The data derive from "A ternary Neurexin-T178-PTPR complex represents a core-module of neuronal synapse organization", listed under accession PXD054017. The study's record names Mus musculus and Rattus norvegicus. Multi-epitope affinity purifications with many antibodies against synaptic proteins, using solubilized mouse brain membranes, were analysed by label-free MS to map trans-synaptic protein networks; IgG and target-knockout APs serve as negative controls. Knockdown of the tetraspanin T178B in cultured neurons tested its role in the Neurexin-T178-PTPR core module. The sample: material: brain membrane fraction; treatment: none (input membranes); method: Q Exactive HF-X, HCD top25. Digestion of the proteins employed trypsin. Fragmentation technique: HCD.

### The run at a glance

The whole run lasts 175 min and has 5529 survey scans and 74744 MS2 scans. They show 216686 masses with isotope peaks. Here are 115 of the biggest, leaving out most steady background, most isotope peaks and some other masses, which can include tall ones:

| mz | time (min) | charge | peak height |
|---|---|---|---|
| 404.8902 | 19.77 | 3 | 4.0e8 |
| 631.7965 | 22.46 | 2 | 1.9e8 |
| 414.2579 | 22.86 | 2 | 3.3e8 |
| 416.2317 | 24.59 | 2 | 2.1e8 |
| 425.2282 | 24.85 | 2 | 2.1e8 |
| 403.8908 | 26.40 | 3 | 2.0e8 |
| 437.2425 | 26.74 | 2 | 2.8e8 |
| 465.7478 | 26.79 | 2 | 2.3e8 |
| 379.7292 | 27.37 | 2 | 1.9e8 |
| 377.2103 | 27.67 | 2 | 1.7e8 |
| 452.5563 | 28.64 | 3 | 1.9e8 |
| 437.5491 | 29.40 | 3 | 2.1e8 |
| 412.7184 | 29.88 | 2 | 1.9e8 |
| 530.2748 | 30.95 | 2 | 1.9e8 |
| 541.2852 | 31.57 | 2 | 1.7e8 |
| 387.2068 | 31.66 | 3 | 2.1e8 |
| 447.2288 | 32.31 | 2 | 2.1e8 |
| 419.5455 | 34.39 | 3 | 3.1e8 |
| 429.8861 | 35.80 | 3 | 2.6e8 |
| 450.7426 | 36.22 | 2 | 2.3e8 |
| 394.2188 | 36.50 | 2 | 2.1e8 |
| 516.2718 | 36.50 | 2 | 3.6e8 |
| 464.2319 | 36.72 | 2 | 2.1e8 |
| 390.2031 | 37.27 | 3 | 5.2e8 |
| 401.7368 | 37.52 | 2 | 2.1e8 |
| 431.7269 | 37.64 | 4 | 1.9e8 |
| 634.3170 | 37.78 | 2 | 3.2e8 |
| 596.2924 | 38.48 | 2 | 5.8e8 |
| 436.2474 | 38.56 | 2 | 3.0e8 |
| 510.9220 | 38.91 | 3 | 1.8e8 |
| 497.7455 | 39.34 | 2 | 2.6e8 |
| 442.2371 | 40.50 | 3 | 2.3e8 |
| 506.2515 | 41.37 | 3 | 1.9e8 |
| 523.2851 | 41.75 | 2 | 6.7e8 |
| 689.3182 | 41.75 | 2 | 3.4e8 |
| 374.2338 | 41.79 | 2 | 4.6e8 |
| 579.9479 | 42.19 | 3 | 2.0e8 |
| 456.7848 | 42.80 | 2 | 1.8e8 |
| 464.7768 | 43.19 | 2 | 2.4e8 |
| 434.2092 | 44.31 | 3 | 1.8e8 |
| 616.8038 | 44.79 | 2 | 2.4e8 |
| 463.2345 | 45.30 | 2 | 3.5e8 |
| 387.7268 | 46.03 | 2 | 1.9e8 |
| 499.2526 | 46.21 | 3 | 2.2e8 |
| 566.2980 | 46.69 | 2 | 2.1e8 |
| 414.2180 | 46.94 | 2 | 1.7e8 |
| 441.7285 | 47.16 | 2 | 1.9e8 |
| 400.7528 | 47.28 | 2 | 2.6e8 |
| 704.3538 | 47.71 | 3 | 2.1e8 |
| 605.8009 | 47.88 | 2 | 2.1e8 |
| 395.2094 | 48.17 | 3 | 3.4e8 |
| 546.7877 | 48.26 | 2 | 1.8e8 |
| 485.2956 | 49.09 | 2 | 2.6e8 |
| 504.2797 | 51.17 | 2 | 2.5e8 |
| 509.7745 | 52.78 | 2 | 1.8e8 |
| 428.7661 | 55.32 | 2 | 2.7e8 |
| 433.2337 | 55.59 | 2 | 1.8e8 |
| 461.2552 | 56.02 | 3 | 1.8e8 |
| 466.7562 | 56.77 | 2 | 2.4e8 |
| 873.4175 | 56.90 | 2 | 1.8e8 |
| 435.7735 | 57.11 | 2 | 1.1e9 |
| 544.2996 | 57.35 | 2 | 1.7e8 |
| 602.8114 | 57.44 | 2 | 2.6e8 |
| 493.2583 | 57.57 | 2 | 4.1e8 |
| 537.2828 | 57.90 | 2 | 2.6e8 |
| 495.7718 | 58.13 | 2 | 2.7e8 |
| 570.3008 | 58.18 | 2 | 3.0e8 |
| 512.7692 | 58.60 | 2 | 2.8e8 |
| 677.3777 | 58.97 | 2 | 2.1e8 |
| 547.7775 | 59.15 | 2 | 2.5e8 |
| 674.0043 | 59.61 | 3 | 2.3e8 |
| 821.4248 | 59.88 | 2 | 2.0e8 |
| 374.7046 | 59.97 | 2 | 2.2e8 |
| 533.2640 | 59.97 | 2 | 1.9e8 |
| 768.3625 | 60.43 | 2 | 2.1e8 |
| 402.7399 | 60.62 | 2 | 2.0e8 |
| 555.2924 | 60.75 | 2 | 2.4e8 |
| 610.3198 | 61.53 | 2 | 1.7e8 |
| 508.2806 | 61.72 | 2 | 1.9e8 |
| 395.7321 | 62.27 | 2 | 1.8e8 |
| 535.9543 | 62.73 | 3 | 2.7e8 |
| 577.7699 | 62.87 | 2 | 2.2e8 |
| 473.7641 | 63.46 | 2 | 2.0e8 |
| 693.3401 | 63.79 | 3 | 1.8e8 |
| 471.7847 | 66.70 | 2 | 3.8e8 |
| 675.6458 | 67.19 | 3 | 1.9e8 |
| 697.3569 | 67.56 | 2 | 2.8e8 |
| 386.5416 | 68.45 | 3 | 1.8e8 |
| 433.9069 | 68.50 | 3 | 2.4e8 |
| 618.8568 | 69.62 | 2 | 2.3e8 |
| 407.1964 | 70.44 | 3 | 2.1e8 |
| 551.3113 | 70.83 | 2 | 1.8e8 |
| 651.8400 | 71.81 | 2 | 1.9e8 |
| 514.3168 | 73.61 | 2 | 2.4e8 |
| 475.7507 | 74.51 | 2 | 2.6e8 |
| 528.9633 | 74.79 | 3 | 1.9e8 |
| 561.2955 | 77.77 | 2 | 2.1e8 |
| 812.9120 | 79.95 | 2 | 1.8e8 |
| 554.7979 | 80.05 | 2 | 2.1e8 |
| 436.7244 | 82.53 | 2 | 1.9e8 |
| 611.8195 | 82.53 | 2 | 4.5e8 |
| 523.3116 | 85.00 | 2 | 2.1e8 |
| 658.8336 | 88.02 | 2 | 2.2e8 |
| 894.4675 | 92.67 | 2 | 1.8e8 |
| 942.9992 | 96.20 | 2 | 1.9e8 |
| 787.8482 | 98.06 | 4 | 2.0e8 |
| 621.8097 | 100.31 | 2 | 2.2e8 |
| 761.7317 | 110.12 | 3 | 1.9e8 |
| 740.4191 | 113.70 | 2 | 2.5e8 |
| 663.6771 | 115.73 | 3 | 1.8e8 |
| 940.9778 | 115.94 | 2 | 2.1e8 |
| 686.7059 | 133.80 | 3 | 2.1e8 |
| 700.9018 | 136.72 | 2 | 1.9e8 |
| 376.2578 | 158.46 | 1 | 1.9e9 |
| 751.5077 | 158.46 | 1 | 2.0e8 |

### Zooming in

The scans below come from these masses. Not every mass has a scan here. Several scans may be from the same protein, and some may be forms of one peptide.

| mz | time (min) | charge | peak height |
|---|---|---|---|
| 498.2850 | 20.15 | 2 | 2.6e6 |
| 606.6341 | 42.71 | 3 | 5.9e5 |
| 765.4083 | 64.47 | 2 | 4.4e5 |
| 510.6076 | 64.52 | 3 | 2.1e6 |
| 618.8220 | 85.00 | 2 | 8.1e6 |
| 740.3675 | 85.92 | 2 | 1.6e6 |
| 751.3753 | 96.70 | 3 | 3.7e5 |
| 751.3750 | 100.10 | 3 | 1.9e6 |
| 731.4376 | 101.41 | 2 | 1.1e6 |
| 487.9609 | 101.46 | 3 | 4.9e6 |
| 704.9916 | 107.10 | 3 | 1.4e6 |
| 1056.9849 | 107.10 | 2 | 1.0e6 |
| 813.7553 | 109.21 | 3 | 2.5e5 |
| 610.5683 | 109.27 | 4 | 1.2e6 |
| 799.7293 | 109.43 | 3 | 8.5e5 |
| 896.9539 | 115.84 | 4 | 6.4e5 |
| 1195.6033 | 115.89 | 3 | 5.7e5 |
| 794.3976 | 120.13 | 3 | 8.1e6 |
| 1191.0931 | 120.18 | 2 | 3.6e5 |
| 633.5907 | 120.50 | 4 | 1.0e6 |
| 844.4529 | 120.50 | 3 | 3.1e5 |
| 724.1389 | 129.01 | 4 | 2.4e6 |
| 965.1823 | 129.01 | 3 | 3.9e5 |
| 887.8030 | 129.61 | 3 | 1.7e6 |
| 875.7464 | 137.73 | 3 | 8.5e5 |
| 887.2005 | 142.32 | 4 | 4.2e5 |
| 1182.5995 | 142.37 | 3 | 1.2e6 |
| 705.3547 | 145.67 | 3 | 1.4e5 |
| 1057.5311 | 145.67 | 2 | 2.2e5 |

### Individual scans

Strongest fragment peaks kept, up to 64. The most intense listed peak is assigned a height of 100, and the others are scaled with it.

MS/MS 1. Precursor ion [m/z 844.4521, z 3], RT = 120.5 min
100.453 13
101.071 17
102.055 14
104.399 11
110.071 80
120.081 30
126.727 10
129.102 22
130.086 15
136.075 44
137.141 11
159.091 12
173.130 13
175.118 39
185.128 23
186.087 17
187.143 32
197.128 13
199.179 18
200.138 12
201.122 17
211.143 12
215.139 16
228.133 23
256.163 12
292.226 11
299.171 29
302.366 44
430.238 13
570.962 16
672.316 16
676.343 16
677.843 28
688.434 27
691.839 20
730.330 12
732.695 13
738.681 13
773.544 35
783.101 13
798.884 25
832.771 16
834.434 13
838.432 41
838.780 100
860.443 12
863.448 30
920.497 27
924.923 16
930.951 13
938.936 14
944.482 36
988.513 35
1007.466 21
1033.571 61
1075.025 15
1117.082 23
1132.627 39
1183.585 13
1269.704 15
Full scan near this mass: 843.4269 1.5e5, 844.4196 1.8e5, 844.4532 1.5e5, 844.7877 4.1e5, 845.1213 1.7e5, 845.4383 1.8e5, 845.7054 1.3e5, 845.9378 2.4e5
Labelled peaks: [(175.12, "y1 +R"), (688.43, "y6"), (1033.57, "y9 +DMV"), (1132.63, "y10 +V"), (1269.70, "y11 +H"), (863.45, "y16++"), (988.51, "y18++ +HL"), (1117.08, "y21++ +ASV"), (186.09, "b2 +QG"), (299.17, "b3 +I"), (676.34, "b7-NH3"), (860.44, "b9-NH3"), (430.24, "b9-H2O++"), (691.84, "b14-NH3++"), (798.88, "b16-NH3++"), (101.07, "a1"), (838.43, "p-H2O+++"), (838.78, "p-NH3+++"), (173.13, "internal SL-CO"), (185.13, "internal IA"), (201.12, "internal SL"), (256.16, "internal LAA"), (102.06, "imm. E"), (110.07, "imm. H")]
First choice: QGIASVHLAAQEGHVDMVSLLLSR (prob. 0.90)
Protein: 480-kDa ankyrinG (Ank3, W6PPR4)

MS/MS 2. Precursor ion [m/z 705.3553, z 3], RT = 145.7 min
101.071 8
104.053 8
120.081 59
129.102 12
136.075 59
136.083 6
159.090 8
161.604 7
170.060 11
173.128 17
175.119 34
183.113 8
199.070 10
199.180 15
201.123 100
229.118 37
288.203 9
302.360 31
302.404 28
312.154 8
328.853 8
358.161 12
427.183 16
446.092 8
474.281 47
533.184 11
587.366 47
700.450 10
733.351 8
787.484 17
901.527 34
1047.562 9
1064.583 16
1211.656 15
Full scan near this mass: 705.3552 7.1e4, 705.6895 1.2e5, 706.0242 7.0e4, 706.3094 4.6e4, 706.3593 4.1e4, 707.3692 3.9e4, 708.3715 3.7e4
Labelled peaks: [(175.12, "y1 +R"), (288.20, "y2 +I"), (474.28, "y3 +W"), (587.37, "y4 +I"), (700.45, "y5 +L"), (787.48, "y6 +S"), (901.53, "y7 +N"), (1064.58, "y8 +Y"), (1211.66, "y9 +F"), (229.12, "b2 +DL"), (358.16, "b3 +E"), (1047.56, "y8-NH3"), (427.18, "b4-H2O"), (201.12, "a2"), (120.08, "imm. F"), (136.08, "imm. Y"), (159.09, "imm. W")]
First choice: DLESIDTEFYNSLIWIR (prob. 0.99)
Protein: NEDD4-like E3 ubiquitin-protein ligase WWP1 (Wwp1, Q8BZZ3)

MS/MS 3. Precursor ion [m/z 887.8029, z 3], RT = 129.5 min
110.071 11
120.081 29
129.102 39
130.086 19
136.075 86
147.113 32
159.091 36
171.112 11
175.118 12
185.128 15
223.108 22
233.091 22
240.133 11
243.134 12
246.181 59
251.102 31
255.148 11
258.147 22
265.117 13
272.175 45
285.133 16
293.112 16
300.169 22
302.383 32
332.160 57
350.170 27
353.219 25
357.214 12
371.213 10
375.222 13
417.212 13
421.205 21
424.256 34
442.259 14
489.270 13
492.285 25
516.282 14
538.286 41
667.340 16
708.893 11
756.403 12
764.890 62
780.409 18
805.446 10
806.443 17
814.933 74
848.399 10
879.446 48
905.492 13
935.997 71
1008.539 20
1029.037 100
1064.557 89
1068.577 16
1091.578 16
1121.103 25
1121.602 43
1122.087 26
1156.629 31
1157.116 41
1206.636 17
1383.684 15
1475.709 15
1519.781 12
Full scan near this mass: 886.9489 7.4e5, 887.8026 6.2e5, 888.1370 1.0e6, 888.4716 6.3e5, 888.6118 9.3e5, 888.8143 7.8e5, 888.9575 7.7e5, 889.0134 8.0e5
Labelled peaks: [(147.11, "y1 +K"), (246.18, "y2 +V"), (375.22, "y3 +E"), (538.29, "y4 +Y"), (780.41, "y6 +LE"), (708.89, "y12++"), (814.93, "y14++ +PD"), (879.45, "y15++ +E"), (936.00, "y16++ +L"), (1029.04, "y17++ +W"), (1064.56, "y18++ +A"), (1121.10, "y19++ +L"), (1156.63, "y20++ +A"), (251.10, "b2 +YS"), (350.17, "b3 +V"), (421.21, "b4 +A"), (129.10, "y1-H2O"), (130.09, "y1-NH3"), (357.21, "y3-H2O"), (233.09, "b2-H2O"), (332.16, "b3-H2O"), (516.28, "b5-H2O"), (1383.68, "b12-H2O"), (223.11, "a2"), (171.11, "internal VA"), (185.13, "internal AL"), (240.13, "internal SVA-H2O"), (243.13, "internal LE"), (258.15, "internal SVA"), (265.12, "internal EY-CO"), (272.18, "internal WL-CO"), (293.11, "internal EY"), (300.17, "internal WL"), (371.21, "internal LAW"), (136.08, "imm. Y"), (159.09, "imm. W"), (1121.60, "y19++ M+1"), (1122.09, "y19++ M+2"), (1157.12, "y20++ M+1")]
First choice: YSVALAWLEPDRPNGVILEYEVK (prob. 0.99)
Protein: Ephrin type-A receptor 4 (Epha4, Q03137)

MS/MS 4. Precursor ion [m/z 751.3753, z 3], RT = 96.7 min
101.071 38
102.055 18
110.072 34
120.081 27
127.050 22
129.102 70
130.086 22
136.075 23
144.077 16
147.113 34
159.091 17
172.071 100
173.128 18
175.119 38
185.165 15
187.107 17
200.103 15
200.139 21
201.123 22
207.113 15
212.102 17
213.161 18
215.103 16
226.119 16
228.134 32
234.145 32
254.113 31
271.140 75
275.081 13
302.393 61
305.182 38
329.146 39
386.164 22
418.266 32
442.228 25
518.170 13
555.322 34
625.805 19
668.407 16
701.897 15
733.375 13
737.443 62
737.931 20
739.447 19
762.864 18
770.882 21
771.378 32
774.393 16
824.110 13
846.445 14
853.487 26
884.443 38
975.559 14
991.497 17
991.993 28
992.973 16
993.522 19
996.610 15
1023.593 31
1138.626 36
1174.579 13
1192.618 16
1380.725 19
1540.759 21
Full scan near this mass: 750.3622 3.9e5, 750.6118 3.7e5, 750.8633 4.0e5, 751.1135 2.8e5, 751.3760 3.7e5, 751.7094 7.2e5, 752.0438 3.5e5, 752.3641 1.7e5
Labelled peaks: [(147.11, "y1 +K"), (234.15, "y2 +S"), (305.18, "y3 +A"), (418.27, "y4 +L"), (555.32, "y5 +H"), (668.41, "y6 +L"), (739.45, "y7 +A"), (853.49, "y8 +N"), (1023.59, "y10 +GL"), (1138.63, "y11 +N[+0.9840]"), (1380.73, "y13 +NQ"), (1540.76, "y14 +C[+57.0215]"), (770.88, "y14++"), (884.44, "y16++ +NI"), (991.50, "y18++ +DV"), (172.07, "b2 +NG"), (271.14, "b3 +V"), (386.16, "b4 +D"), (129.10, "y1-H2O"), (130.09, "y1-NH3"), (201.12, "y4-NH3++"), (254.11, "b3-NH3"), (144.08, "a2"), (187.11, "internal VD-CO"), (200.14, "internal NI-CO"), (215.10, "internal VD"), (228.13, "internal NI"), (275.08, "internal C[+57.0215]N"), (329.15, "internal DVN"), (442.23, "internal DVNI"), (518.17, "internal C[+57.0215]NQN[+0.9840]"), (101.07, "imm. Q"), (110.07, "imm. H"), (771.38, "y14++ M+1"), (991.99, "y18++ M+1")]
First choice: NGVDVNIC[+57.0215]NQN[+0.9840]GLNALHLASK (prob. 0.98)
Protein: 480-kDa ankyrinG (Ank3, W6PPR4)

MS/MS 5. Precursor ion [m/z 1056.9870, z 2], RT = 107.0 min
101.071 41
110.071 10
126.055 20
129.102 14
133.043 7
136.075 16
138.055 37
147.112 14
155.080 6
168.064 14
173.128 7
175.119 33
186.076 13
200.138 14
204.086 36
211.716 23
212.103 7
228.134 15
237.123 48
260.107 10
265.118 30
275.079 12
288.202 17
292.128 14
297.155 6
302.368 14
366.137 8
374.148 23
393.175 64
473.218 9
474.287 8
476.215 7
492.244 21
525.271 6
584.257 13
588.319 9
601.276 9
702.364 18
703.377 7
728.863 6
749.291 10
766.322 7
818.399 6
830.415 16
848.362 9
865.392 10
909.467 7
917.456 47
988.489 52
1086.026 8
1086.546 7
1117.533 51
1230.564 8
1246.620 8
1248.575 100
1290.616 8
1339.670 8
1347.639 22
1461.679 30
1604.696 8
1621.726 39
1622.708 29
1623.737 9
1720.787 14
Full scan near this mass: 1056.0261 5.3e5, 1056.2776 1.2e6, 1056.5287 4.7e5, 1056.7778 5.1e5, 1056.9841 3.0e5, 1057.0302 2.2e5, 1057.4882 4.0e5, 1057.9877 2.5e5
Labelled peaks: [(175.12, "y1 +R"), (288.20, "y2 +L"), (474.29, "y3 +W"), (588.32, "y4 +N"), (702.36, "y5 +N"), (830.42, "y6 +Q"), (917.46, "y7 +S"), (988.49, "y8 +A"), (1117.53, "y9 +E"), (1248.58, "y10 +M"), (1347.64, "y11 +V"), (1461.68, "y12 +N"), (1621.73, "y13 +C[+57.0215]"), (1720.79, "y14 +V"), (265.12, "b2 +TY"), (393.18, "b3 +Q"), (492.24, "b4 +V"), (766.32, "b6 +C[+57.0215]N"), (865.39, "b7 +V"), (1230.56, "y10-H2O"), (1604.70, "y13-NH3"), (749.29, "b6-NH3"), (848.36, "b7-NH3"), (237.12, "a2"), (200.14, "internal QV-CO"), (228.13, "internal QV"), (260.11, "internal VC[+57.0215]"), (275.08, "internal C[+57.0215]N"), (292.13, "internal YQ"), (374.15, "internal VC[+57.0215]N"), (473.22, "internal VC[+57.0215]NV"), (101.07, "imm. Q"), (133.04, "imm. C(cam)"), (136.08, "imm. Y"), (703.38, "y5 M+1"), (1622.71, "y13 M+1"), (1623.74, "y13 M+2")]
First choice: TYQVC[+57.0215]NVMEASQNNWLR (prob. 0.99)
Protein: Ephrin type-A receptor 4 (Epha4, Q03137)

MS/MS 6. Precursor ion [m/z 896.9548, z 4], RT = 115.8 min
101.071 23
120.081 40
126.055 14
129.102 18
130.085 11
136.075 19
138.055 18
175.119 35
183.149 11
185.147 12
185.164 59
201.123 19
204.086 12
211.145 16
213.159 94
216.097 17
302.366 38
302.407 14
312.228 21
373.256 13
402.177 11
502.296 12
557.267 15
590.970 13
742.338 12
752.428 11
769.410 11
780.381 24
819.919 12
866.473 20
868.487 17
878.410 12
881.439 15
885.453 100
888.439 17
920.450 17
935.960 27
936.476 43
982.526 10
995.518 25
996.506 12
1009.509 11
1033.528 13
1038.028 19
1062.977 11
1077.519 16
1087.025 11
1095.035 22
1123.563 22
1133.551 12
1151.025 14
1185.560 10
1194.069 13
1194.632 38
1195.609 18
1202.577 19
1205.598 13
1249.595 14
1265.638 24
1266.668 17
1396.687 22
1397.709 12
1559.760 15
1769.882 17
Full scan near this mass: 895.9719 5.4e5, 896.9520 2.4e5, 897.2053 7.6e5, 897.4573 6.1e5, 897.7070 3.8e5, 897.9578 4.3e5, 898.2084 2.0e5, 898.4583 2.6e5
Labelled peaks: [(175.12, "y1 +R"), (373.26, "y3 +VV"), (502.30, "y4 +E"), (752.43, "y6 +HL"), (866.47, "y7 +N"), (995.52, "y8 +E"), (1123.56, "y9 +Q"), (1194.63, "y10 +A"), (1265.64, "y11 +A"), (1559.76, "y13 +YM"), (780.38, "y13++"), (1769.88, "y15 +PL"), (885.45, "y15++"), (935.96, "y16++ +T"), (1009.51, "y17++ +F"), (1038.03, "y18++ +G"), (1095.04, "y19++ +N"), (1202.58, "y21++ +SQ"), (213.16, "b2 +VL"), (312.23, "b3 +V"), (769.41, "b8"), (868.49, "b9 +V"), (982.53, "b10 +N"), (1396.69, "b14"), (1194.07, "y21-NH3++"), (185.16, "a2"), (1195.61, "p+++"), (183.15, "internal PL-CO"), (201.12, "internal VT"), (211.15, "internal PL"), (216.10, "internal TN"), (402.18, "internal MAAQ"), (101.07, "imm. Q"), (120.08, "imm. F"), (136.08, "imm. Y"), (936.48, "y16++ M+1"), (996.51, "y8 M+1"), (1397.71, "b14 M+1")]
First choice: VLVTNGANVNAQSQNGFTPLYMAAQENHLEVVR (prob. 0.99)
Protein: 480-kDa ankyrinG (Ank3, W6PPR4)

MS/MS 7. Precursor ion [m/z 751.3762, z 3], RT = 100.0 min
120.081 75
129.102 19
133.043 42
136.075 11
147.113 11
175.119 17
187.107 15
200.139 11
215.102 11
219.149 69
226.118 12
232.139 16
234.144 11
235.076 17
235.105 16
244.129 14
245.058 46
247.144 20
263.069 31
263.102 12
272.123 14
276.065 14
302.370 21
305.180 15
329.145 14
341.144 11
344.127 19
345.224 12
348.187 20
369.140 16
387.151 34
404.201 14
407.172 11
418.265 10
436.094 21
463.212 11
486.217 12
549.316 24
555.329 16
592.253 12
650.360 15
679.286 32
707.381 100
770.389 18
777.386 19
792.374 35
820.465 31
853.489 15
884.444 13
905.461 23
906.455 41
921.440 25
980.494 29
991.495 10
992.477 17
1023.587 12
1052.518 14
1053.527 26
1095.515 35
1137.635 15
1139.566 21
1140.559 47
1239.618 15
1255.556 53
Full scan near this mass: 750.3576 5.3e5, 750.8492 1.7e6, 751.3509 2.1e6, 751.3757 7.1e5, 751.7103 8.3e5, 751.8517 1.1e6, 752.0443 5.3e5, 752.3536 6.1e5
Same precursor as scan 4, but 3 min later. A modification may sit on another residue here, which would move the fragments between the two sites. Recurring here: scan 4's y1, y2, y3, y4, y5, y8 and y10.
Labelled peaks: [(147.11, "y1 +K"), (234.14, "y2 +S"), (305.18, "y3 +A"), (418.27, "y4 +L"), (555.33, "y5 +H"), (853.49, "y8 +NAL"), (1023.59, "y10 +GL"), (1137.64, "y11 +N"), (770.39, "y14++ +C[+57.0215]NQ"), (272.12, "b3 +N[+0.9840]GV"), (387.15, "b4 +D"), (486.22, "b5 +V"), (129.10, "y1-H2O"), (369.14, "b4-H2O"), (244.13, "a3"), (133.04, "imm. C(cam)")]
First choice: N[+0.9840]GVDVNIC[+57.0215]NQNGLNALHLASK (prob. 0.90)
Protein: 480-kDa ankyrinG (Ank3, W6PPR4)

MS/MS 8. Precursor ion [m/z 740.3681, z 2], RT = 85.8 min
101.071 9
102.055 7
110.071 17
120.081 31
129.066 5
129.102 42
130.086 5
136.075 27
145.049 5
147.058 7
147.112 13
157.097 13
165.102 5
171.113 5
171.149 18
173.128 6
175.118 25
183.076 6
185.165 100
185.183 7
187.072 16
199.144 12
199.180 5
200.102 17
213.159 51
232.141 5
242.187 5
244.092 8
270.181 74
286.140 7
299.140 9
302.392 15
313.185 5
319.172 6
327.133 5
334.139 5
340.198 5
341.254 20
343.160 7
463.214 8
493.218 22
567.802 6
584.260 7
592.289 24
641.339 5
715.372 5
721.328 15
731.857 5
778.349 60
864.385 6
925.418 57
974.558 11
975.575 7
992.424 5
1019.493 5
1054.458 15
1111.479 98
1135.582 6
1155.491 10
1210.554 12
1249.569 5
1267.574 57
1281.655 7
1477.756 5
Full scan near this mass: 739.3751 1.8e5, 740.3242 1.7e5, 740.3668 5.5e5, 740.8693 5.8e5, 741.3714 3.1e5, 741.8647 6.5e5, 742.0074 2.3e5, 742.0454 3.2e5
Labelled peaks: [(175.12, "y1 +R"), (232.14, "y2 +G"), (319.17, "y3 +S"), (493.22, "y4 +C[+71.0371]"), (592.29, "y5 +V"), (721.33, "y6 +E"), (778.35, "y7 +G"), (925.42, "y8 +F"), (463.21, "y8++"), (1054.46, "y9 +E"), (1111.48, "y10 +G"), (1210.55, "y11 +V"), (1267.57, "y12 +G"), (213.16, "b2 +VI"), (270.18, "b3 +G"), (1249.57, "y12-H2O"), (185.17, "a2"), (242.19, "a3"), (731.86, "p-NH3++"), (129.10, "internal GV-CO"), (157.10, "internal GV"), (171.11, "internal IG"), (187.07, "internal GE"), (286.14, "internal VGE"), (334.14, "internal GEF"), (343.16, "internal GVGE"), (102.06, "imm. E"), (120.08, "imm. F")]
First choice: VIGVGEFGEVC[+71.0371]SGR (prob. 0.90)
Protein: Ephrin type-A receptor 4 (Epha4, Q03137)

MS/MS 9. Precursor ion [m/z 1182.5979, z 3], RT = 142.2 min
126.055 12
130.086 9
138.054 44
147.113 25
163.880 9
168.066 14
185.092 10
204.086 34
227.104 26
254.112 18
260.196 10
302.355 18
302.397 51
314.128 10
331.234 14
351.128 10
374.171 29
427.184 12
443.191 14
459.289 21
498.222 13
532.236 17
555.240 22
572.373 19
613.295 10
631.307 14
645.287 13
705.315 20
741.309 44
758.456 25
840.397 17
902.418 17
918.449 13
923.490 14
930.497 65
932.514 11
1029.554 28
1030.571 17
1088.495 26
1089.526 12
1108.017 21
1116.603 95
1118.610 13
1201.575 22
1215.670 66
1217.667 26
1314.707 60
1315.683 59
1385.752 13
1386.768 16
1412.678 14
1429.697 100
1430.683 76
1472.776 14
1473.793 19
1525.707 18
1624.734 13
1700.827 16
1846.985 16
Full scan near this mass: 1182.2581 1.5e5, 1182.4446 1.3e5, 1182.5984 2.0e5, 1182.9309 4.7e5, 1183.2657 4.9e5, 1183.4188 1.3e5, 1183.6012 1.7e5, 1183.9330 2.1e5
Labelled peaks: [(147.11, "y1 +K"), (260.20, "y2 +I"), (331.23, "y3 +A"), (459.29, "y4 +Q"), (572.37, "y5 +L"), (758.46, "y6 +W"), (930.50, "y8 +GD"), (1029.55, "y9 +V"), (1116.60, "y10 +S"), (1215.67, "y11 +V"), (1385.75, "y13 +AV"), (923.49, "y17++"), (1315.68, "y25++"), (705.32, "b7"), (1088.50, "b11"), (1201.58, "b12 +L"), (1429.70, "b14 +LD"), (1700.83, "b17 +PSS"), (130.09, "y1-NH3"), (1412.68, "b14-NH3"), (1108.02, "b22-NH3++"), (185.09, "internal PS"), (227.10, "internal PE"), (314.13, "internal SPE"), (374.17, "internal PEF"), (498.22, "internal PSSPE"), (532.24, "internal PEFSA"), (631.31, "internal PEFSAV"), (645.29, "internal PSSPEF"), (1030.57, "y9 M+1"), (1386.77, "y13 M+1"), (1430.68, "b14 M+1")]
First choice: TGSESSRPNTALLDPSSPEFSAVVSVGDWLQAIK (prob. 0.99)
Protein: Ephrin type-A receptor 4 (Epha4, Q03137)

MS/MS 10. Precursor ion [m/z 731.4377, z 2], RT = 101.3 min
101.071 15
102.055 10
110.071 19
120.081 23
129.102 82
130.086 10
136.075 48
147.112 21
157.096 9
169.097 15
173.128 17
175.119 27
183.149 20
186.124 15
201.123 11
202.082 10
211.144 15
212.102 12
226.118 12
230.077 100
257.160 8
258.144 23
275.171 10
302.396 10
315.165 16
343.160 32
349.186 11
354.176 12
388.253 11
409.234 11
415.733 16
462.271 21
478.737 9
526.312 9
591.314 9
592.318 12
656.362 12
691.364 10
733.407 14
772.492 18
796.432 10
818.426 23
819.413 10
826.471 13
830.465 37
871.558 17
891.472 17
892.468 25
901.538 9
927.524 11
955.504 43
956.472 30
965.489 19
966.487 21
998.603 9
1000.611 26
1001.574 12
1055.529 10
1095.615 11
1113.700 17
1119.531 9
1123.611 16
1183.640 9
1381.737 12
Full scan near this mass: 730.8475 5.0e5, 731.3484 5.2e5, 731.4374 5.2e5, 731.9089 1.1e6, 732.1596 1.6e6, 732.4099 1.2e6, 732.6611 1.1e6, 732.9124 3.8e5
Labelled peaks: [(147.11, "y1 +K"), (275.17, "y2 +Q"), (388.25, "y3 +L"), (772.49, "y7"), (871.56, "y8 +V"), (1000.61, "y9 +E"), (349.19, "b3 +YGK"), (462.27, "b4 +L"), (591.31, "b5 +E"), (129.10, "y1-H2O"), (130.09, "y1-NH3"), (257.16, "y2-H2O"), (258.14, "y2-NH3"), (101.07, "imm. Q"), (102.06, "imm. E"), (136.08, "imm. Y")]
First choice: YGKLEVASLLLQK (prob. 0.99)
Protein: 480-kDa ankyrinG (Ank3, W6PPR4)
Probable co-eluting peptide: RLLEGSLGEPAPLPLPTPQQPPAGVPHR/4 at m/z 731.91, with y1 175.12, y3 409.23, b6 656.36, y7 733.41, b8 826.47, y8 830.47, b11 1123.61, y11 1183.64, y13 1381.74

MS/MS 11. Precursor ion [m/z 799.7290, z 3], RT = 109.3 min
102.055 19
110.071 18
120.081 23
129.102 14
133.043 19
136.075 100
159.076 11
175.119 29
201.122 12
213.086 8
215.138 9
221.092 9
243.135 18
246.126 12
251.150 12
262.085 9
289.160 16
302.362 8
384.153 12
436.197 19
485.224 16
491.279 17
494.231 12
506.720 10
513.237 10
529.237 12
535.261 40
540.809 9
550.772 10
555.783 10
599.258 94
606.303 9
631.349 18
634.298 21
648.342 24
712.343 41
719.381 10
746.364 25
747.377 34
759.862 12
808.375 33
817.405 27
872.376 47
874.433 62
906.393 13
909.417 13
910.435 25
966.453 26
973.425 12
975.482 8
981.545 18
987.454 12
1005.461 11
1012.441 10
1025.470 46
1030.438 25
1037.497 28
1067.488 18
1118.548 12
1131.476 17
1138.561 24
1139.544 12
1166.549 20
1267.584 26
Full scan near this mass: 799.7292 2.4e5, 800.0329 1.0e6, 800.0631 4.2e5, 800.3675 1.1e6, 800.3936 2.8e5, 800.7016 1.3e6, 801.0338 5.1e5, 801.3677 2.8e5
Labelled peaks: [(175.12, "y1 +R"), (631.35, "y6"), (874.43, "y9 +GAD"), (1037.50, "y10 +Y"), (1166.55, "y11 +E"), (1005.46, "b9"), (1118.55, "b10 +L"), (987.45, "b9-H2O"), (494.23, "b9-H2O++"), (550.77, "b10-H2O++"), (910.44, "b17-H2O++"), (102.06, "imm. E"), (136.08, "imm. Y")]
First choice: KNQM[+15.9949]DIATSLLEYGADANAVTR (prob. 0.90)
Protein: 480-kDa ankyrinG (Ank3, W6PPR4)

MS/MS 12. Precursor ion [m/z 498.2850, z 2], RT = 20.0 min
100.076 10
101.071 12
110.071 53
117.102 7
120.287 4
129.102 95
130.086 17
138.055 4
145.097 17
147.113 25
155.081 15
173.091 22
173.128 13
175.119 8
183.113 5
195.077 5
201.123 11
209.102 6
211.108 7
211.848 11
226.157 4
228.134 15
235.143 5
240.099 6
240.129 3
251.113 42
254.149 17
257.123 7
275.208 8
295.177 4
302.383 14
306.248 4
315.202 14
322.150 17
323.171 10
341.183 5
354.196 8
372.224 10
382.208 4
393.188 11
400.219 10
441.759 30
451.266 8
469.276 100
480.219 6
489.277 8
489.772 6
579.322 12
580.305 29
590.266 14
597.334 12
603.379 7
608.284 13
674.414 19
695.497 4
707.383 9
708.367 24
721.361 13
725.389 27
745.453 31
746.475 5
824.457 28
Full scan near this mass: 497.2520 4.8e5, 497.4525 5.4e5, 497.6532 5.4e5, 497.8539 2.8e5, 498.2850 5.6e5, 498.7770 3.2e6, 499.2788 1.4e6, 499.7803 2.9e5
Labelled peaks: [(147.11, "y1 +K"), (275.21, "y2 +K"), (603.38, "y5 +SQL"), (674.41, "y6 +A"), (745.45, "y7 +A"), (441.76, "y8++ +H"), (251.11, "b2 +[+42.0106]-AH"), (322.15, "b3 +A"), (393.19, "b4 +A"), (480.22, "b5 +S"), (608.28, "b6 +Q"), (721.36, "b7 +L"), (129.10, "y1-H2O"), (130.09, "y1-NH3"), (590.27, "b6-H2O"), (489.28, "p-H2O++"), (489.77, "p-NH3++"), (101.07, "imm. Q"), (110.07, "imm. H")]
First choice: [+42.0106]-AHAASQLKK (prob. 0.99)
Protein: 480-kDa ankyrinG (Ank3, W6PPR4)
Probable co-eluting peptide: ATVQQPGPAK/2 at m/z 498.78, with b2 173.09, y3 315.20, y4 372.22, b4 400.22, y5 469.28, y6 597.33, y7 725.39, y8 824.46

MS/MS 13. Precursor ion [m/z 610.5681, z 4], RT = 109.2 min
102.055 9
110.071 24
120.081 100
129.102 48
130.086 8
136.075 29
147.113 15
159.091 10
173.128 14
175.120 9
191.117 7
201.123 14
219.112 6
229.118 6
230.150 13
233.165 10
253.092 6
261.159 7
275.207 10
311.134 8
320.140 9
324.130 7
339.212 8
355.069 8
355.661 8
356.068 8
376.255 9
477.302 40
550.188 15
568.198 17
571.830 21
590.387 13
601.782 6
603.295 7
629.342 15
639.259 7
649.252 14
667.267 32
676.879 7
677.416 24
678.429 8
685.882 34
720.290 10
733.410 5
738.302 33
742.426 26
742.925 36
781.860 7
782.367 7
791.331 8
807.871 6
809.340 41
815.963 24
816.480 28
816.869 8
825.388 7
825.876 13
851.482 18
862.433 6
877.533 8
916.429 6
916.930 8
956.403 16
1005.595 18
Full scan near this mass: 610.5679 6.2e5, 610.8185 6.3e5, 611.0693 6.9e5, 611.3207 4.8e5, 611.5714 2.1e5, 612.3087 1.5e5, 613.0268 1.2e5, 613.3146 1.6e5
Labelled peaks: [(147.11, "y1 +K"), (275.21, "y2 +K"), (376.26, "y3 +T"), (477.30, "y4 +T"), (590.39, "y5 +I"), (677.42, "y6 +S"), (339.21, "y6++"), (877.53, "y8 +SL"), (1005.60, "y10 +GA"), (571.83, "y11++ +H"), (629.34, "y12++ +D"), (685.88, "y13++ +L"), (742.43, "y14++ +L"), (815.96, "y15++ +F"), (851.48, "y16++ +A"), (324.13, "b3 +EGH"), (568.20, "b5 +ED"), (667.27, "b6 +V"), (738.30, "b7 +A"), (809.34, "b8 +A"), (956.40, "b9 +F"), (781.86, "b15++"), (825.39, "b16++ +S"), (129.10, "y1-H2O"), (130.09, "y1-NH3"), (230.15, "y4-H2O++"), (676.88, "y13-H2O++"), (733.41, "y14-H2O++"), (550.19, "b5-H2O"), (649.25, "b6-H2O"), (720.29, "b7-H2O"), (791.33, "b8-H2O"), (916.43, "b18-H2O++"), (102.06, "a1"), (173.13, "internal SL-CO"), (191.12, "internal AF-CO"), (201.12, "internal SL"), (219.11, "internal AF"), (229.12, "internal LD"), (233.17, "internal FL-CO"), (253.09, "internal DH"), (261.16, "internal FL"), (110.07, "imm. H"), (120.08, "imm. F"), (678.43, "y6 M+1"), (742.93, "y14++ M+1"), (782.37, "b15++ M+1"), (916.93, "b18-H2O++ M+1")]
First choice: EGHEDVAAFLLDHGASLSITTKK (prob. 0.99)
Protein: 480-kDa ankyrinG (Ank3, W6PPR4)

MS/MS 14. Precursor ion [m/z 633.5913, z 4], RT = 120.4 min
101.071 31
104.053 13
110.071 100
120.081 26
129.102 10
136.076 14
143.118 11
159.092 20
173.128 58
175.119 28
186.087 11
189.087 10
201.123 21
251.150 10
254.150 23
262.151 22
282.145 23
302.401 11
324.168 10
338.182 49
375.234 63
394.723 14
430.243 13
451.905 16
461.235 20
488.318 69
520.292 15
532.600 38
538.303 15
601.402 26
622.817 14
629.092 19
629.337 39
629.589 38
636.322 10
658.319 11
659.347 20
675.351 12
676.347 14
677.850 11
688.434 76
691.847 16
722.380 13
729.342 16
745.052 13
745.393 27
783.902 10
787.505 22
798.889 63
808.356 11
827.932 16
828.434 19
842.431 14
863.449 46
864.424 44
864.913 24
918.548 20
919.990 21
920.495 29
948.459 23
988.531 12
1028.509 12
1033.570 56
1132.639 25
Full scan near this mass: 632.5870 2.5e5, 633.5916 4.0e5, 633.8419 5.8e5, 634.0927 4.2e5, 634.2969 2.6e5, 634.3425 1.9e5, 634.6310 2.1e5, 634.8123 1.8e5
The same neutral mass as scan 1, in a different charge state and at about the same time. Recurring here: that scan's b2, y1, y6, y9, y10 and y16++.
Labelled peaks: [(175.12, "y1 +R"), (262.15, "y2 +S"), (375.23, "y3 +L"), (488.32, "y4 +L"), (601.40, "y5 +L"), (688.43, "y6 +S"), (787.51, "y7 +V"), (918.55, "y8 +M"), (1033.57, "y9 +D"), (1132.64, "y10 +V"), (827.93, "y15++"), (863.45, "y16++ +A"), (919.99, "y17++ +L"), (659.35, "y18+++ +H"), (186.09, "b2 +QG"), (783.90, "y14-NH3++"), (282.15, "b3-NH3"), (538.30, "b6-H2O"), (675.35, "b7-H2O"), (338.18, "b7-H2O++"), (394.72, "b8-H2O++"), (430.24, "b9-H2O++"), (622.82, "b13-H2O++"), (691.85, "b14-NH3++"), (798.89, "b16-NH3++"), (101.07, "a1"), (629.09, "p-H2O++++"), (629.34, "p-NH3++++"), (173.13, "internal SL-CO"), (201.12, "internal SL"), (251.15, "internal HL"), (324.17, "internal SVH"), (104.05, "imm. M"), (110.07, "imm. H"), (629.59, "p-NH3++++ M+1"), (828.43, "y15++ M+1"), (920.50, "y17++ M+1")]
First choice: QGIASVHLAAQEGHVDMVSLLLSR (prob. 0.99)
Protein: 480-kDa ankyrinG (Ank3, W6PPR4)

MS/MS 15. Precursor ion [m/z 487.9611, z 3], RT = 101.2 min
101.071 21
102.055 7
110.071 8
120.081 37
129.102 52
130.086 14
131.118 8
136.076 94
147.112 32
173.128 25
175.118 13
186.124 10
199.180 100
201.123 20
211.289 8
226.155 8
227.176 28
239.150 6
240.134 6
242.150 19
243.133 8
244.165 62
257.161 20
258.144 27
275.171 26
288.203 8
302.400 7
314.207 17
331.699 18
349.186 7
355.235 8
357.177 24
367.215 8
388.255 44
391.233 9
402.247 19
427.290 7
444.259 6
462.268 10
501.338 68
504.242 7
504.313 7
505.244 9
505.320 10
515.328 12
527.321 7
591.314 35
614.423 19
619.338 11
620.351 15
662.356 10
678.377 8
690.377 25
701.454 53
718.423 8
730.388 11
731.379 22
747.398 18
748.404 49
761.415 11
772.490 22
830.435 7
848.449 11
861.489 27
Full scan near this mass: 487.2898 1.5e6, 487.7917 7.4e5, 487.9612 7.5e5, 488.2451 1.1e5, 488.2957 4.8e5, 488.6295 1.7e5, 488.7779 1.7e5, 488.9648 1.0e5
The same neutral mass as scan 10, in a different charge state and at about the same time. Recurring here: that scan's b3, b4, b5, y1, y2, y3 and y7.
Labelled peaks: [(147.11, "y1 +K"), (275.17, "y2 +Q"), (388.26, "y3 +L"), (501.34, "y4 +L"), (614.42, "y5 +L"), (701.45, "y6 +S"), (772.49, "y7 +A"), (349.19, "b3 +YGK"), (462.27, "b4 +L"), (591.31, "b5 +E"), (690.38, "b6 +V"), (761.42, "b7 +A"), (848.45, "b8 +S"), (129.10, "y1-H2O"), (130.09, "y1-NH3"), (257.16, "y2-H2O"), (258.14, "y2-NH3"), (444.26, "b4-H2O"), (830.44, "b8-H2O"), (314.21, "internal SLL"), (355.24, "internal LLQ"), (427.29, "internal SLLL"), (101.07, "imm. Q"), (102.06, "imm. E"), (136.08, "imm. Y")]
First choice: YGKLEVASLLLQK (prob. 0.99)
Protein: 480-kDa ankyrinG (Ank3, W6PPR4)

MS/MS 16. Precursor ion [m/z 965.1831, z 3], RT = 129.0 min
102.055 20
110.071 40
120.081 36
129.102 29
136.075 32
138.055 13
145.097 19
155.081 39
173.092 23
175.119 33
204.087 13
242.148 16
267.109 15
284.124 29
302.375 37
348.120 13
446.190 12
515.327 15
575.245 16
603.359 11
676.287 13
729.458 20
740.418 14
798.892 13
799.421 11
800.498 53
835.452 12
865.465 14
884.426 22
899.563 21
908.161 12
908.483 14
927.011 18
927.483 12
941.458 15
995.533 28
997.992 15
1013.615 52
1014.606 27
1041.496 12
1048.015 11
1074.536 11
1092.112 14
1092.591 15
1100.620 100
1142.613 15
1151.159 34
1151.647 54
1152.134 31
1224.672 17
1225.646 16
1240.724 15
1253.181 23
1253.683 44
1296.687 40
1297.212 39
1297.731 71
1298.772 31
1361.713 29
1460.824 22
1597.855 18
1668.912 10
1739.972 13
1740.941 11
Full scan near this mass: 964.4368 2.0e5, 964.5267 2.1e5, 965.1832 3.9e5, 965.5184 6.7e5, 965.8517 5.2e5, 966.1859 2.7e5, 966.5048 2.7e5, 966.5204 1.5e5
Labelled peaks: [(175.12, "y1 +R"), (515.33, "y4 +LLN"), (729.46, "y6 +TL"), (800.50, "y7 +A"), (899.56, "y8 +V"), (1013.62, "y9 +N"), (1240.72, "y11 +NI"), (1297.73, "y12 +G"), (1460.82, "y13 +Y"), (1597.86, "y14 +H"), (799.42, "y14++"), (1668.91, "y15 +A"), (1739.97, "y16 +A"), (927.01, "y17++ +I"), (995.53, "y18++ +H"), (1100.62, "y20++ +PL"), (1151.16, "y21++ +T"), (1224.67, "y22++ +F"), (1253.18, "y23++ +G"), (173.09, "b2 +AT"), (446.19, "b5 +ESG"), (1041.50, "b10"), (1225.65, "b12 +IA"), (1296.69, "b13 +A"), (798.89, "b15++ +HY"), (884.43, "b17++ +GN"), (997.99, "b19++ +IN"), (1092.11, "y20-NH3++"), (1142.61, "y21-NH3++"), (155.08, "b2-H2O"), (284.12, "b3-H2O"), (575.25, "b6-H2O"), (676.29, "b7-H2O"), (1074.54, "b21-NH3++"), (145.10, "a2"), (603.36, "internal PLHIAA"), (102.06, "imm. E"), (110.07, "imm. H"), (120.08, "imm. F"), (136.08, "imm. Y"), (1014.61, "y9 M+1"), (1151.65, "y21++ M+1"), (1152.13, "y21++ M+2"), (1253.68, "y23++ M+1")]
First choice: ATESGFTPLHIAAHYGNINVATLLLNR (prob. 0.99)
Protein: a variant or close relative of 480-kDa ankyrinG (Ank3, W6PPR4)

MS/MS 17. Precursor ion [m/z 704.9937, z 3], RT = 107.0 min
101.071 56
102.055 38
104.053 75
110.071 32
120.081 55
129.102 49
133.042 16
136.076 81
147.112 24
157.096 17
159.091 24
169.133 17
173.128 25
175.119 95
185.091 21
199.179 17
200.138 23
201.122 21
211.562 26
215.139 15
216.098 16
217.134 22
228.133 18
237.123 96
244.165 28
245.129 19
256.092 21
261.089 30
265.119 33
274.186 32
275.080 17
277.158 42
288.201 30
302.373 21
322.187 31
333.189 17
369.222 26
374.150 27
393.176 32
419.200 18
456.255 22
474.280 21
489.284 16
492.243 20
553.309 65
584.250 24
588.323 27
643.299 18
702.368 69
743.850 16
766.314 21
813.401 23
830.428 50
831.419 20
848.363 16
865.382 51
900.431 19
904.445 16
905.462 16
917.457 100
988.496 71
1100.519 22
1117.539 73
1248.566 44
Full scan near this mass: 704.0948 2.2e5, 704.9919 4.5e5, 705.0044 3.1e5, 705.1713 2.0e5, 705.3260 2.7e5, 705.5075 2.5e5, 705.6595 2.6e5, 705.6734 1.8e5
Same neutral mass as scan 5, in a different charge state and at about the same time. Shared peaks include scan 5's y3, y4, y5, y6, y7, y8, y9 and y10.
Labelled peaks: [(175.12, "y1 +R"), (288.20, "y2 +L"), (474.28, "y3 +W"), (588.32, "y4 +N"), (702.37, "y5 +N"), (830.43, "y6 +Q"), (917.46, "y7 +S"), (988.50, "y8 +A"), (1117.54, "y9 +E"), (1248.57, "y10 +M"), (265.12, "b2 +TY"), (393.18, "b3 +Q"), (492.24, "b4 +V"), (766.31, "b6 +C[+57.0215]N"), (865.38, "b7 +V"), (813.40, "y6-NH3"), (900.43, "y7-NH3"), (1100.52, "y9-NH3"), (848.36, "b7-NH3"), (237.12, "a2"), (200.14, "internal QV-CO"), (216.10, "internal SQ"), (228.13, "internal QV"), (261.09, "internal ME"), (275.08, "internal C[+57.0215]N"), (374.15, "internal VC[+57.0215]N"), (101.07, "imm. Q"), (102.06, "imm. E"), (104.05, "imm. M"), (133.04, "imm. C(cam)"), (136.08, "imm. Y"), (159.09, "imm. W"), (831.42, "y6 M+1")]
First choice: TYQVC[+57.0215]NVMEASQNNWLR (prob. 0.99)
Protein: Ephrin type-A receptor 4 (Epha4, Q03137)

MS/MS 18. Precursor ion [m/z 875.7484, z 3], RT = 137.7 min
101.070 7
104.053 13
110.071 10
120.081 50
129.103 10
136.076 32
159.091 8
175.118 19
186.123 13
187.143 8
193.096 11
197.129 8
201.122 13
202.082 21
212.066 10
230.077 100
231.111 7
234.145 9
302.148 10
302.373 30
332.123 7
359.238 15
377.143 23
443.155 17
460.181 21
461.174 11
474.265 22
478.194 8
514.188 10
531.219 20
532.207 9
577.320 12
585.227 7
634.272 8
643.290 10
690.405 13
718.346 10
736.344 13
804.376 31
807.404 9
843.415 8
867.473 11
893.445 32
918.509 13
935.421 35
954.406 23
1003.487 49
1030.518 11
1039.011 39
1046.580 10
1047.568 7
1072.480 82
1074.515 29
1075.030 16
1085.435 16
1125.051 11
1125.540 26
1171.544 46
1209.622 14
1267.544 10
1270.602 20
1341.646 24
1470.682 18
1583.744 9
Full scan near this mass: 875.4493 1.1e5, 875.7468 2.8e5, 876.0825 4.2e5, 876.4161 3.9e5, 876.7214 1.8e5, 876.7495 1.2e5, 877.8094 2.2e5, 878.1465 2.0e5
Labelled peaks: [(175.12, "y1 +R"), (359.24, "y3 +LA"), (474.27, "y4 +D"), (804.38, "y7 +SQD"), (935.42, "y8 +M"), (1072.48, "y9 +H"), (1171.54, "y10 +V"), (1270.60, "y11 +V"), (1341.65, "y12 +A"), (1470.68, "y13 +E"), (1583.74, "y14 +L"), (893.45, "y16++ +TT"), (1003.49, "y18++ +GY"), (1039.01, "y19++ +A"), (1074.52, "y20++ +A"), (1125.05, "y21++ +T"), (230.08, "b2 +DN"), (377.14, "b3 +F"), (478.19, "b4 +T"), (212.07, "b2-H2O"), (460.18, "b4-H2O"), (461.17, "b4-NH3"), (531.22, "b5-H2O"), (532.21, "b5-NH3"), (1267.54, "b12-NH3"), (202.08, "a2"), (101.07, "imm. Q"), (104.05, "imm. M"), (110.07, "imm. H"), (120.08, "imm. F"), (136.08, "imm. Y"), (1075.03, "y20++ M+1"), (1125.54, "y21++ M+1")]
First choice: DNFTAAGYTTLEAVVHMSQDDLAR (prob. 0.99)
Protein: Ephrin type-A receptor 4 (Epha4, Q03137)

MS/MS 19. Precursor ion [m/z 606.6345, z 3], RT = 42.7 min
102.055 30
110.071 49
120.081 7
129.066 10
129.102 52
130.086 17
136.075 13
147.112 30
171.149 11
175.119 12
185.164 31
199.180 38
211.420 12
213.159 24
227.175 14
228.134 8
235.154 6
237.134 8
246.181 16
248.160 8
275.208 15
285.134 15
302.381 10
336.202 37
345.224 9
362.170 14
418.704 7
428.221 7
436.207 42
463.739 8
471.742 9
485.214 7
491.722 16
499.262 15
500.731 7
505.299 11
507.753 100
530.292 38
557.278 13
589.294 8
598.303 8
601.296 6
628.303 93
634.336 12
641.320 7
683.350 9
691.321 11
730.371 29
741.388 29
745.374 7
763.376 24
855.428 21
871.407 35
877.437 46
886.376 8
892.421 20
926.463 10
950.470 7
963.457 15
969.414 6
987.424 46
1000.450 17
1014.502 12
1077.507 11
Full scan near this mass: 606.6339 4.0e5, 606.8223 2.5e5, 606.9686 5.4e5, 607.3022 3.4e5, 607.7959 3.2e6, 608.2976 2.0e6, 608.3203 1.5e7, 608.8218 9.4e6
Labelled peaks: [(147.11, "y1 +K"), (275.21, "y2 +K"), (505.30, "y4 +TE"), (634.34, "y5 +E"), (763.38, "y6 +E"), (892.42, "y7 +E"), (963.46, "y8 +A"), (1077.51, "y9 +N"), (136.08, "b2++ +NR"), (499.26, "b4 +DL"), (628.30, "b5 +E"), (741.39, "b6 +I"), (855.43, "b7 +N"), (428.22, "b7++"), (926.46, "b8 +A"), (463.74, "b8++"), (129.10, "y1-H2O"), (130.09, "y1-NH3"), (745.37, "y6-H2O"), (102.06, "imm. E")]
First choice: NRDLEINAEEETEKK (prob. 0.99)
Protein: 480-kDa ankyrinG (Ank3, W6PPR4)
Probable co-eluting peptide: VVHFAEPGAGTK/2 at m/z 606.82, with y2 248.16, b3 336.20, y6 530.29, b6 683.35, y8 730.37, y9 877.44, y10 1014.50

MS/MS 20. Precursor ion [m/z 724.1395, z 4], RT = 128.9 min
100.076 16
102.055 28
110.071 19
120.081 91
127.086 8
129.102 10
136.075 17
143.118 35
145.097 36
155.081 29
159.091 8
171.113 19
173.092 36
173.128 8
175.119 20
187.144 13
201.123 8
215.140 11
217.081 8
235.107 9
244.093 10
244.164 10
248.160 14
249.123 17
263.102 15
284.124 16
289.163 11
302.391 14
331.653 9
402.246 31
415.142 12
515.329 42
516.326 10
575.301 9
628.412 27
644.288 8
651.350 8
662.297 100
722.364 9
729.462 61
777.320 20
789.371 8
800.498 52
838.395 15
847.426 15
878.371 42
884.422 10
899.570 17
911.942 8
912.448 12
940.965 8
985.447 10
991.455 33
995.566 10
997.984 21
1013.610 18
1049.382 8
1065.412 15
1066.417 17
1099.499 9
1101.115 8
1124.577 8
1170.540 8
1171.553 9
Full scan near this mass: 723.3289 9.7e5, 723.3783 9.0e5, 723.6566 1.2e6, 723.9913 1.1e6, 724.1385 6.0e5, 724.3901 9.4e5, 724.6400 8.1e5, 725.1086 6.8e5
The same neutral mass as scan 16, at another charge and at about the same time. Shared peaks include scan 16's b17++, b19++, y1, y4, y6, y7, y8 and y9.
Labelled peaks: [(175.12, "y1 +R"), (289.16, "y2 +N"), (402.25, "y3 +L"), (515.33, "y4 +L"), (628.41, "y5 +L"), (729.46, "y6 +T"), (800.50, "y7 +A"), (899.57, "y8 +V"), (1013.61, "y9 +N"), (173.09, "b2 +AT"), (884.42, "b17++"), (940.97, "b18++ +I"), (997.98, "b19++ +N"), (722.36, "b21+++ +VA"), (155.08, "b2-H2O"), (284.12, "b3-H2O"), (145.10, "a2"), (187.14, "internal TL-CO"), (215.14, "internal TL"), (217.08, "internal ES"), (249.12, "internal FT"), (102.06, "imm. E"), (110.07, "imm. H"), (120.08, "imm. F"), (136.08, "imm. Y"), (516.33, "y4 M+1")]
First choice: ATESGFTPLHIAAHYGNINVATLLLNR (prob. 0.90)
Protein: a variant or close relative of 480-kDa ankyrinG (Ank3, W6PPR4)
Probable co-eluting peptide: GLFDEEMNEILTDPSDDTK/3 at m/z 723.66, with b2 171.11, y2 248.16, y6 662.30, y7 777.32, y8 878.37, y9 991.46, b9 1065.41

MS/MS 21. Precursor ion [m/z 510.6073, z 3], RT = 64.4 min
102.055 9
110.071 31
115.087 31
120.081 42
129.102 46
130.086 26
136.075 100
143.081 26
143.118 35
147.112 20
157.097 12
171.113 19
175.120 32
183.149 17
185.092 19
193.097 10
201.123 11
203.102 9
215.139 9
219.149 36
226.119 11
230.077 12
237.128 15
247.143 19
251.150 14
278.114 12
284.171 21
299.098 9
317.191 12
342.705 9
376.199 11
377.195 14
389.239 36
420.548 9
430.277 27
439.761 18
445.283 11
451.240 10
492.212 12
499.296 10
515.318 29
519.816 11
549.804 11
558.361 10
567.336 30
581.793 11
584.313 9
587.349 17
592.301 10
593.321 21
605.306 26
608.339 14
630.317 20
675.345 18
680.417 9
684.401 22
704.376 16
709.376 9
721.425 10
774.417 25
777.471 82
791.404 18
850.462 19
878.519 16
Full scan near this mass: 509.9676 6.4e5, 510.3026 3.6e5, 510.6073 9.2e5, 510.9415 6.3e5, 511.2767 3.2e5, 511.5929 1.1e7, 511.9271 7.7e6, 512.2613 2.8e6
Labelled peaks: [(175.12, "y1 +R"), (317.19, "y3 +AA"), (430.28, "y4 +L"), (567.34, "y5 +H"), (284.17, "y5++"), (680.42, "y6 +L"), (777.47, "y7 +P"), (389.24, "y7++"), (878.52, "y8 +T"), (439.76, "y8++"), (549.80, "y10++ +GY"), (593.32, "y11++ +S"), (143.08, "b2 +AA"), (584.31, "y11-H2O++"), (226.12, "b3-H2O"), (115.09, "a2"), (185.09, "internal TT-H2O"), (203.10, "internal TT"), (251.15, "internal LH"), (110.07, "imm. H"), (136.08, "imm. Y")]
First choice: AATTSGYTPLHLAAR (prob. 0.99)
Protein: 480-kDa ankyrinG (Ank3, W6PPR4)

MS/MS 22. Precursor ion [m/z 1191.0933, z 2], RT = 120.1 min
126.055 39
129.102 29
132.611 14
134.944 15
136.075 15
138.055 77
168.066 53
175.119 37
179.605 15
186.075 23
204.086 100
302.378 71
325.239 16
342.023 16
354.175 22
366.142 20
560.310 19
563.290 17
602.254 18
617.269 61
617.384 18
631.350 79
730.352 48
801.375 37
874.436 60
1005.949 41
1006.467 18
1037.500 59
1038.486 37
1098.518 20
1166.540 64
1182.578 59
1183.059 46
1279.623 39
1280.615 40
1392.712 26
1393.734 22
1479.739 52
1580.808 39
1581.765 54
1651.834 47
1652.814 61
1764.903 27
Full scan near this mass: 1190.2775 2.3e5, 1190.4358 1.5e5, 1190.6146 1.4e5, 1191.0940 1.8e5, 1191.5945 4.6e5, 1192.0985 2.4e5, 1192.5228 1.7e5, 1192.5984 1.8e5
Against scan 11, this peptide measures about 15.99 Da lighter. Shared peaks include that scan's y1, y6, y9, y10 and y11.
Labelled peaks: [(175.12, "y1 +R"), (560.31, "y5"), (631.35, "y6 +A"), (874.44, "y9 +GAD"), (1037.50, "y10 +Y"), (1166.54, "y11 +E"), (1279.62, "y12 +L"), (1392.71, "y13 +L"), (1479.74, "y14 +S"), (1651.83, "y16 +AT"), (1764.90, "y17 +I"), (617.27, "b5"), (730.35, "b6 +I"), (354.18, "b3-NH3"), (1182.58, "p-NH3++"), (136.08, "imm. Y"), (1038.49, "y10 M+1"), (1280.62, "y12 M+1"), (1393.73, "y13 M+1"), (1652.81, "y16 M+1")]
First choice: KNQMDIATSLLEYGADANAVTR (prob. 0.99)
Protein: 480-kDa ankyrinG (Ank3, W6PPR4)

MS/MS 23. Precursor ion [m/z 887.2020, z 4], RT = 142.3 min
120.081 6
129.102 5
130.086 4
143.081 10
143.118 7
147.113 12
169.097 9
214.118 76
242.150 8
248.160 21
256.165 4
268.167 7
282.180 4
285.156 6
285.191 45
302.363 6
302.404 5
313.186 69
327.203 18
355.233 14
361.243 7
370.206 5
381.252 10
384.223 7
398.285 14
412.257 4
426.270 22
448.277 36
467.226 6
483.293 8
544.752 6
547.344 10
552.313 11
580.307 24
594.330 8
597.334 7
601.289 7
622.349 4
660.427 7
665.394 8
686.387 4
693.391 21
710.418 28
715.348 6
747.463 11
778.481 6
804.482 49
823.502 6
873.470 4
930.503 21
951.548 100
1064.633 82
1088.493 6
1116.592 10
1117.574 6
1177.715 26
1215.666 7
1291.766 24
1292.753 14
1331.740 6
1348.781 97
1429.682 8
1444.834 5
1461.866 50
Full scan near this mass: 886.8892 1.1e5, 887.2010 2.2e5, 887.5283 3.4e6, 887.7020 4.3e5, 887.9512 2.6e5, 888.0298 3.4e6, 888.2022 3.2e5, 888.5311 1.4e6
Same neutral mass as scan 9, at another charge and at about the same time. Shared peaks include that scan's b11, b14, y1, y8, y10 and y11.
Labelled peaks: [(147.11, "y1 +K"), (873.47, "y7"), (930.50, "y8 +G"), (1116.59, "y10 +SV"), (1215.67, "y11 +V"), (693.39, "y13++ +AV"), (1088.49, "b11"), (544.75, "b11++"), (601.29, "b12++ +L"), (1429.68, "b14 +LD"), (715.35, "b14++"), (129.10, "y1-H2O"), (130.09, "y1-NH3"), (120.08, "imm. F")]
First choice: TGSESSRPNTALLDPSSPEFSAVVSVGDWLQAIK (prob. 0.90)
Protein: Ephrin type-A receptor 4 (Epha4, Q03137)
Probable co-eluting peptide: AAAVLGNLIFGSLVSITK/2 at m/z 887.53, with b2 143.08, b3 214.12, y2 248.16, b4 313.19, y3 361.24, b5 426.27, y4 448.28, b6 483.29, y5 547.34, b7 597.33, y6 660.43, b8 710.42, y7 747.46, y8 804.48, b9 823.50, y9 951.55, y10 1064.63, y11 1177.72, y12 1291.77, y13 1348.78, y14 1461.87

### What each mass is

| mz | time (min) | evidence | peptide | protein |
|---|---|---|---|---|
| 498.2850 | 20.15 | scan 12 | [+42.0106]-AHAASQLKK | Ank3 |
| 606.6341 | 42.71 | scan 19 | NRDLEINAEEETEKK | Ank3 |
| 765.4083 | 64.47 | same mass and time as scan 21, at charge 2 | AATTSGYTPLHLAAR | Ank3 |
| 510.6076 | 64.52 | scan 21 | AATTSGYTPLHLAAR | Ank3 |
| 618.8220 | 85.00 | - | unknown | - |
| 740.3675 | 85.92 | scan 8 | VIGVGEFGEVC[+71.0371]SGR | Epha4 |
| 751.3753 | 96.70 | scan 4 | NGVDVNIC[+57.0215]NQN[+0.9840]GLNALHLASK | Ank3 |
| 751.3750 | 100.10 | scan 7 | N[+0.9840]GVDVNIC[+57.0215]NQNGLNALHLASK | Ank3 |
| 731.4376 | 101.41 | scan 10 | YGKLEVASLLLQK | Ank3 |
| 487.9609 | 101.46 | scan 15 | YGKLEVASLLLQK | Ank3 |
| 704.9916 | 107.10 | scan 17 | TYQVC[+57.0215]NVMEASQNNWLR | Epha4 |
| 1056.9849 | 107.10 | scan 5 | TYQVC[+57.0215]NVMEASQNNWLR | Epha4 |
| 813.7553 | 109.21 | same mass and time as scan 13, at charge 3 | EGHEDVAAFLLDHGASLSITTKK | Ank3 |
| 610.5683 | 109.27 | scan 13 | EGHEDVAAFLLDHGASLSITTKK | Ank3 |
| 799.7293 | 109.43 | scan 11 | KNQM[+15.9949]DIATSLLEYGADANAVTR | Ank3 |
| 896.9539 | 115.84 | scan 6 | VLVTNGANVNAQSQNGFTPLYMAAQENHLEVVR | Ank3 |
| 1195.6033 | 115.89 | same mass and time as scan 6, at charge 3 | VLVTNGANVNAQSQNGFTPLYMAAQENHLEVVR | Ank3 |
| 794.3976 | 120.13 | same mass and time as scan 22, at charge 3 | KNQMDIATSLLEYGADANAVTR | Ank3 |
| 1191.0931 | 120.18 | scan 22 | KNQMDIATSLLEYGADANAVTR | Ank3 |
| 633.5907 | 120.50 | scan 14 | QGIASVHLAAQEGHVDMVSLLLSR | Ank3 |
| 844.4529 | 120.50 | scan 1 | QGIASVHLAAQEGHVDMVSLLLSR | Ank3 |
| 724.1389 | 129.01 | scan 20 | ATESGFTPLHIAAHYGNINVATLLLNR | a variant or close relative of Ank3 |
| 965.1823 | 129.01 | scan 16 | ATESGFTPLHIAAHYGNINVATLLLNR | a variant or close relative of Ank3 |
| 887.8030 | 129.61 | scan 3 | YSVALAWLEPDRPNGVILEYEVK | Epha4 |
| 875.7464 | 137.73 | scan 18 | DNFTAAGYTTLEAVVHMSQDDLAR | Epha4 |
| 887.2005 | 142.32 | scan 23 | TGSESSRPNTALLDPSSPEFSAVVSVGDWLQAIK | Epha4 |
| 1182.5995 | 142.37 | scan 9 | TGSESSRPNTALLDPSSPEFSAVVSVGDWLQAIK | Epha4 |
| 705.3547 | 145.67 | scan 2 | DLESIDTEFYNSLIWIR | Wwp1 |
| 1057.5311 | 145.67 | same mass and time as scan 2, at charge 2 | DLESIDTEFYNSLIWIR | Wwp1 |

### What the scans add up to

- Scans 1, 4, 6, 7, 10, 11, 12, 13, 14, 15, 16, 19, 20, 21 and 22: 10 peptides of 480-kDa ankyrinG (Ank3, W6PPR4) or of its close relatives.
- Scans 3, 5, 8, 9, 17, 18 and 23: 5 peptides of Ephrin type-A receptor 4 (Epha4, Q03137). These scans cover residues 69-85, 455-477, 626-639, 891-924 and 930-953 of its 986 residues.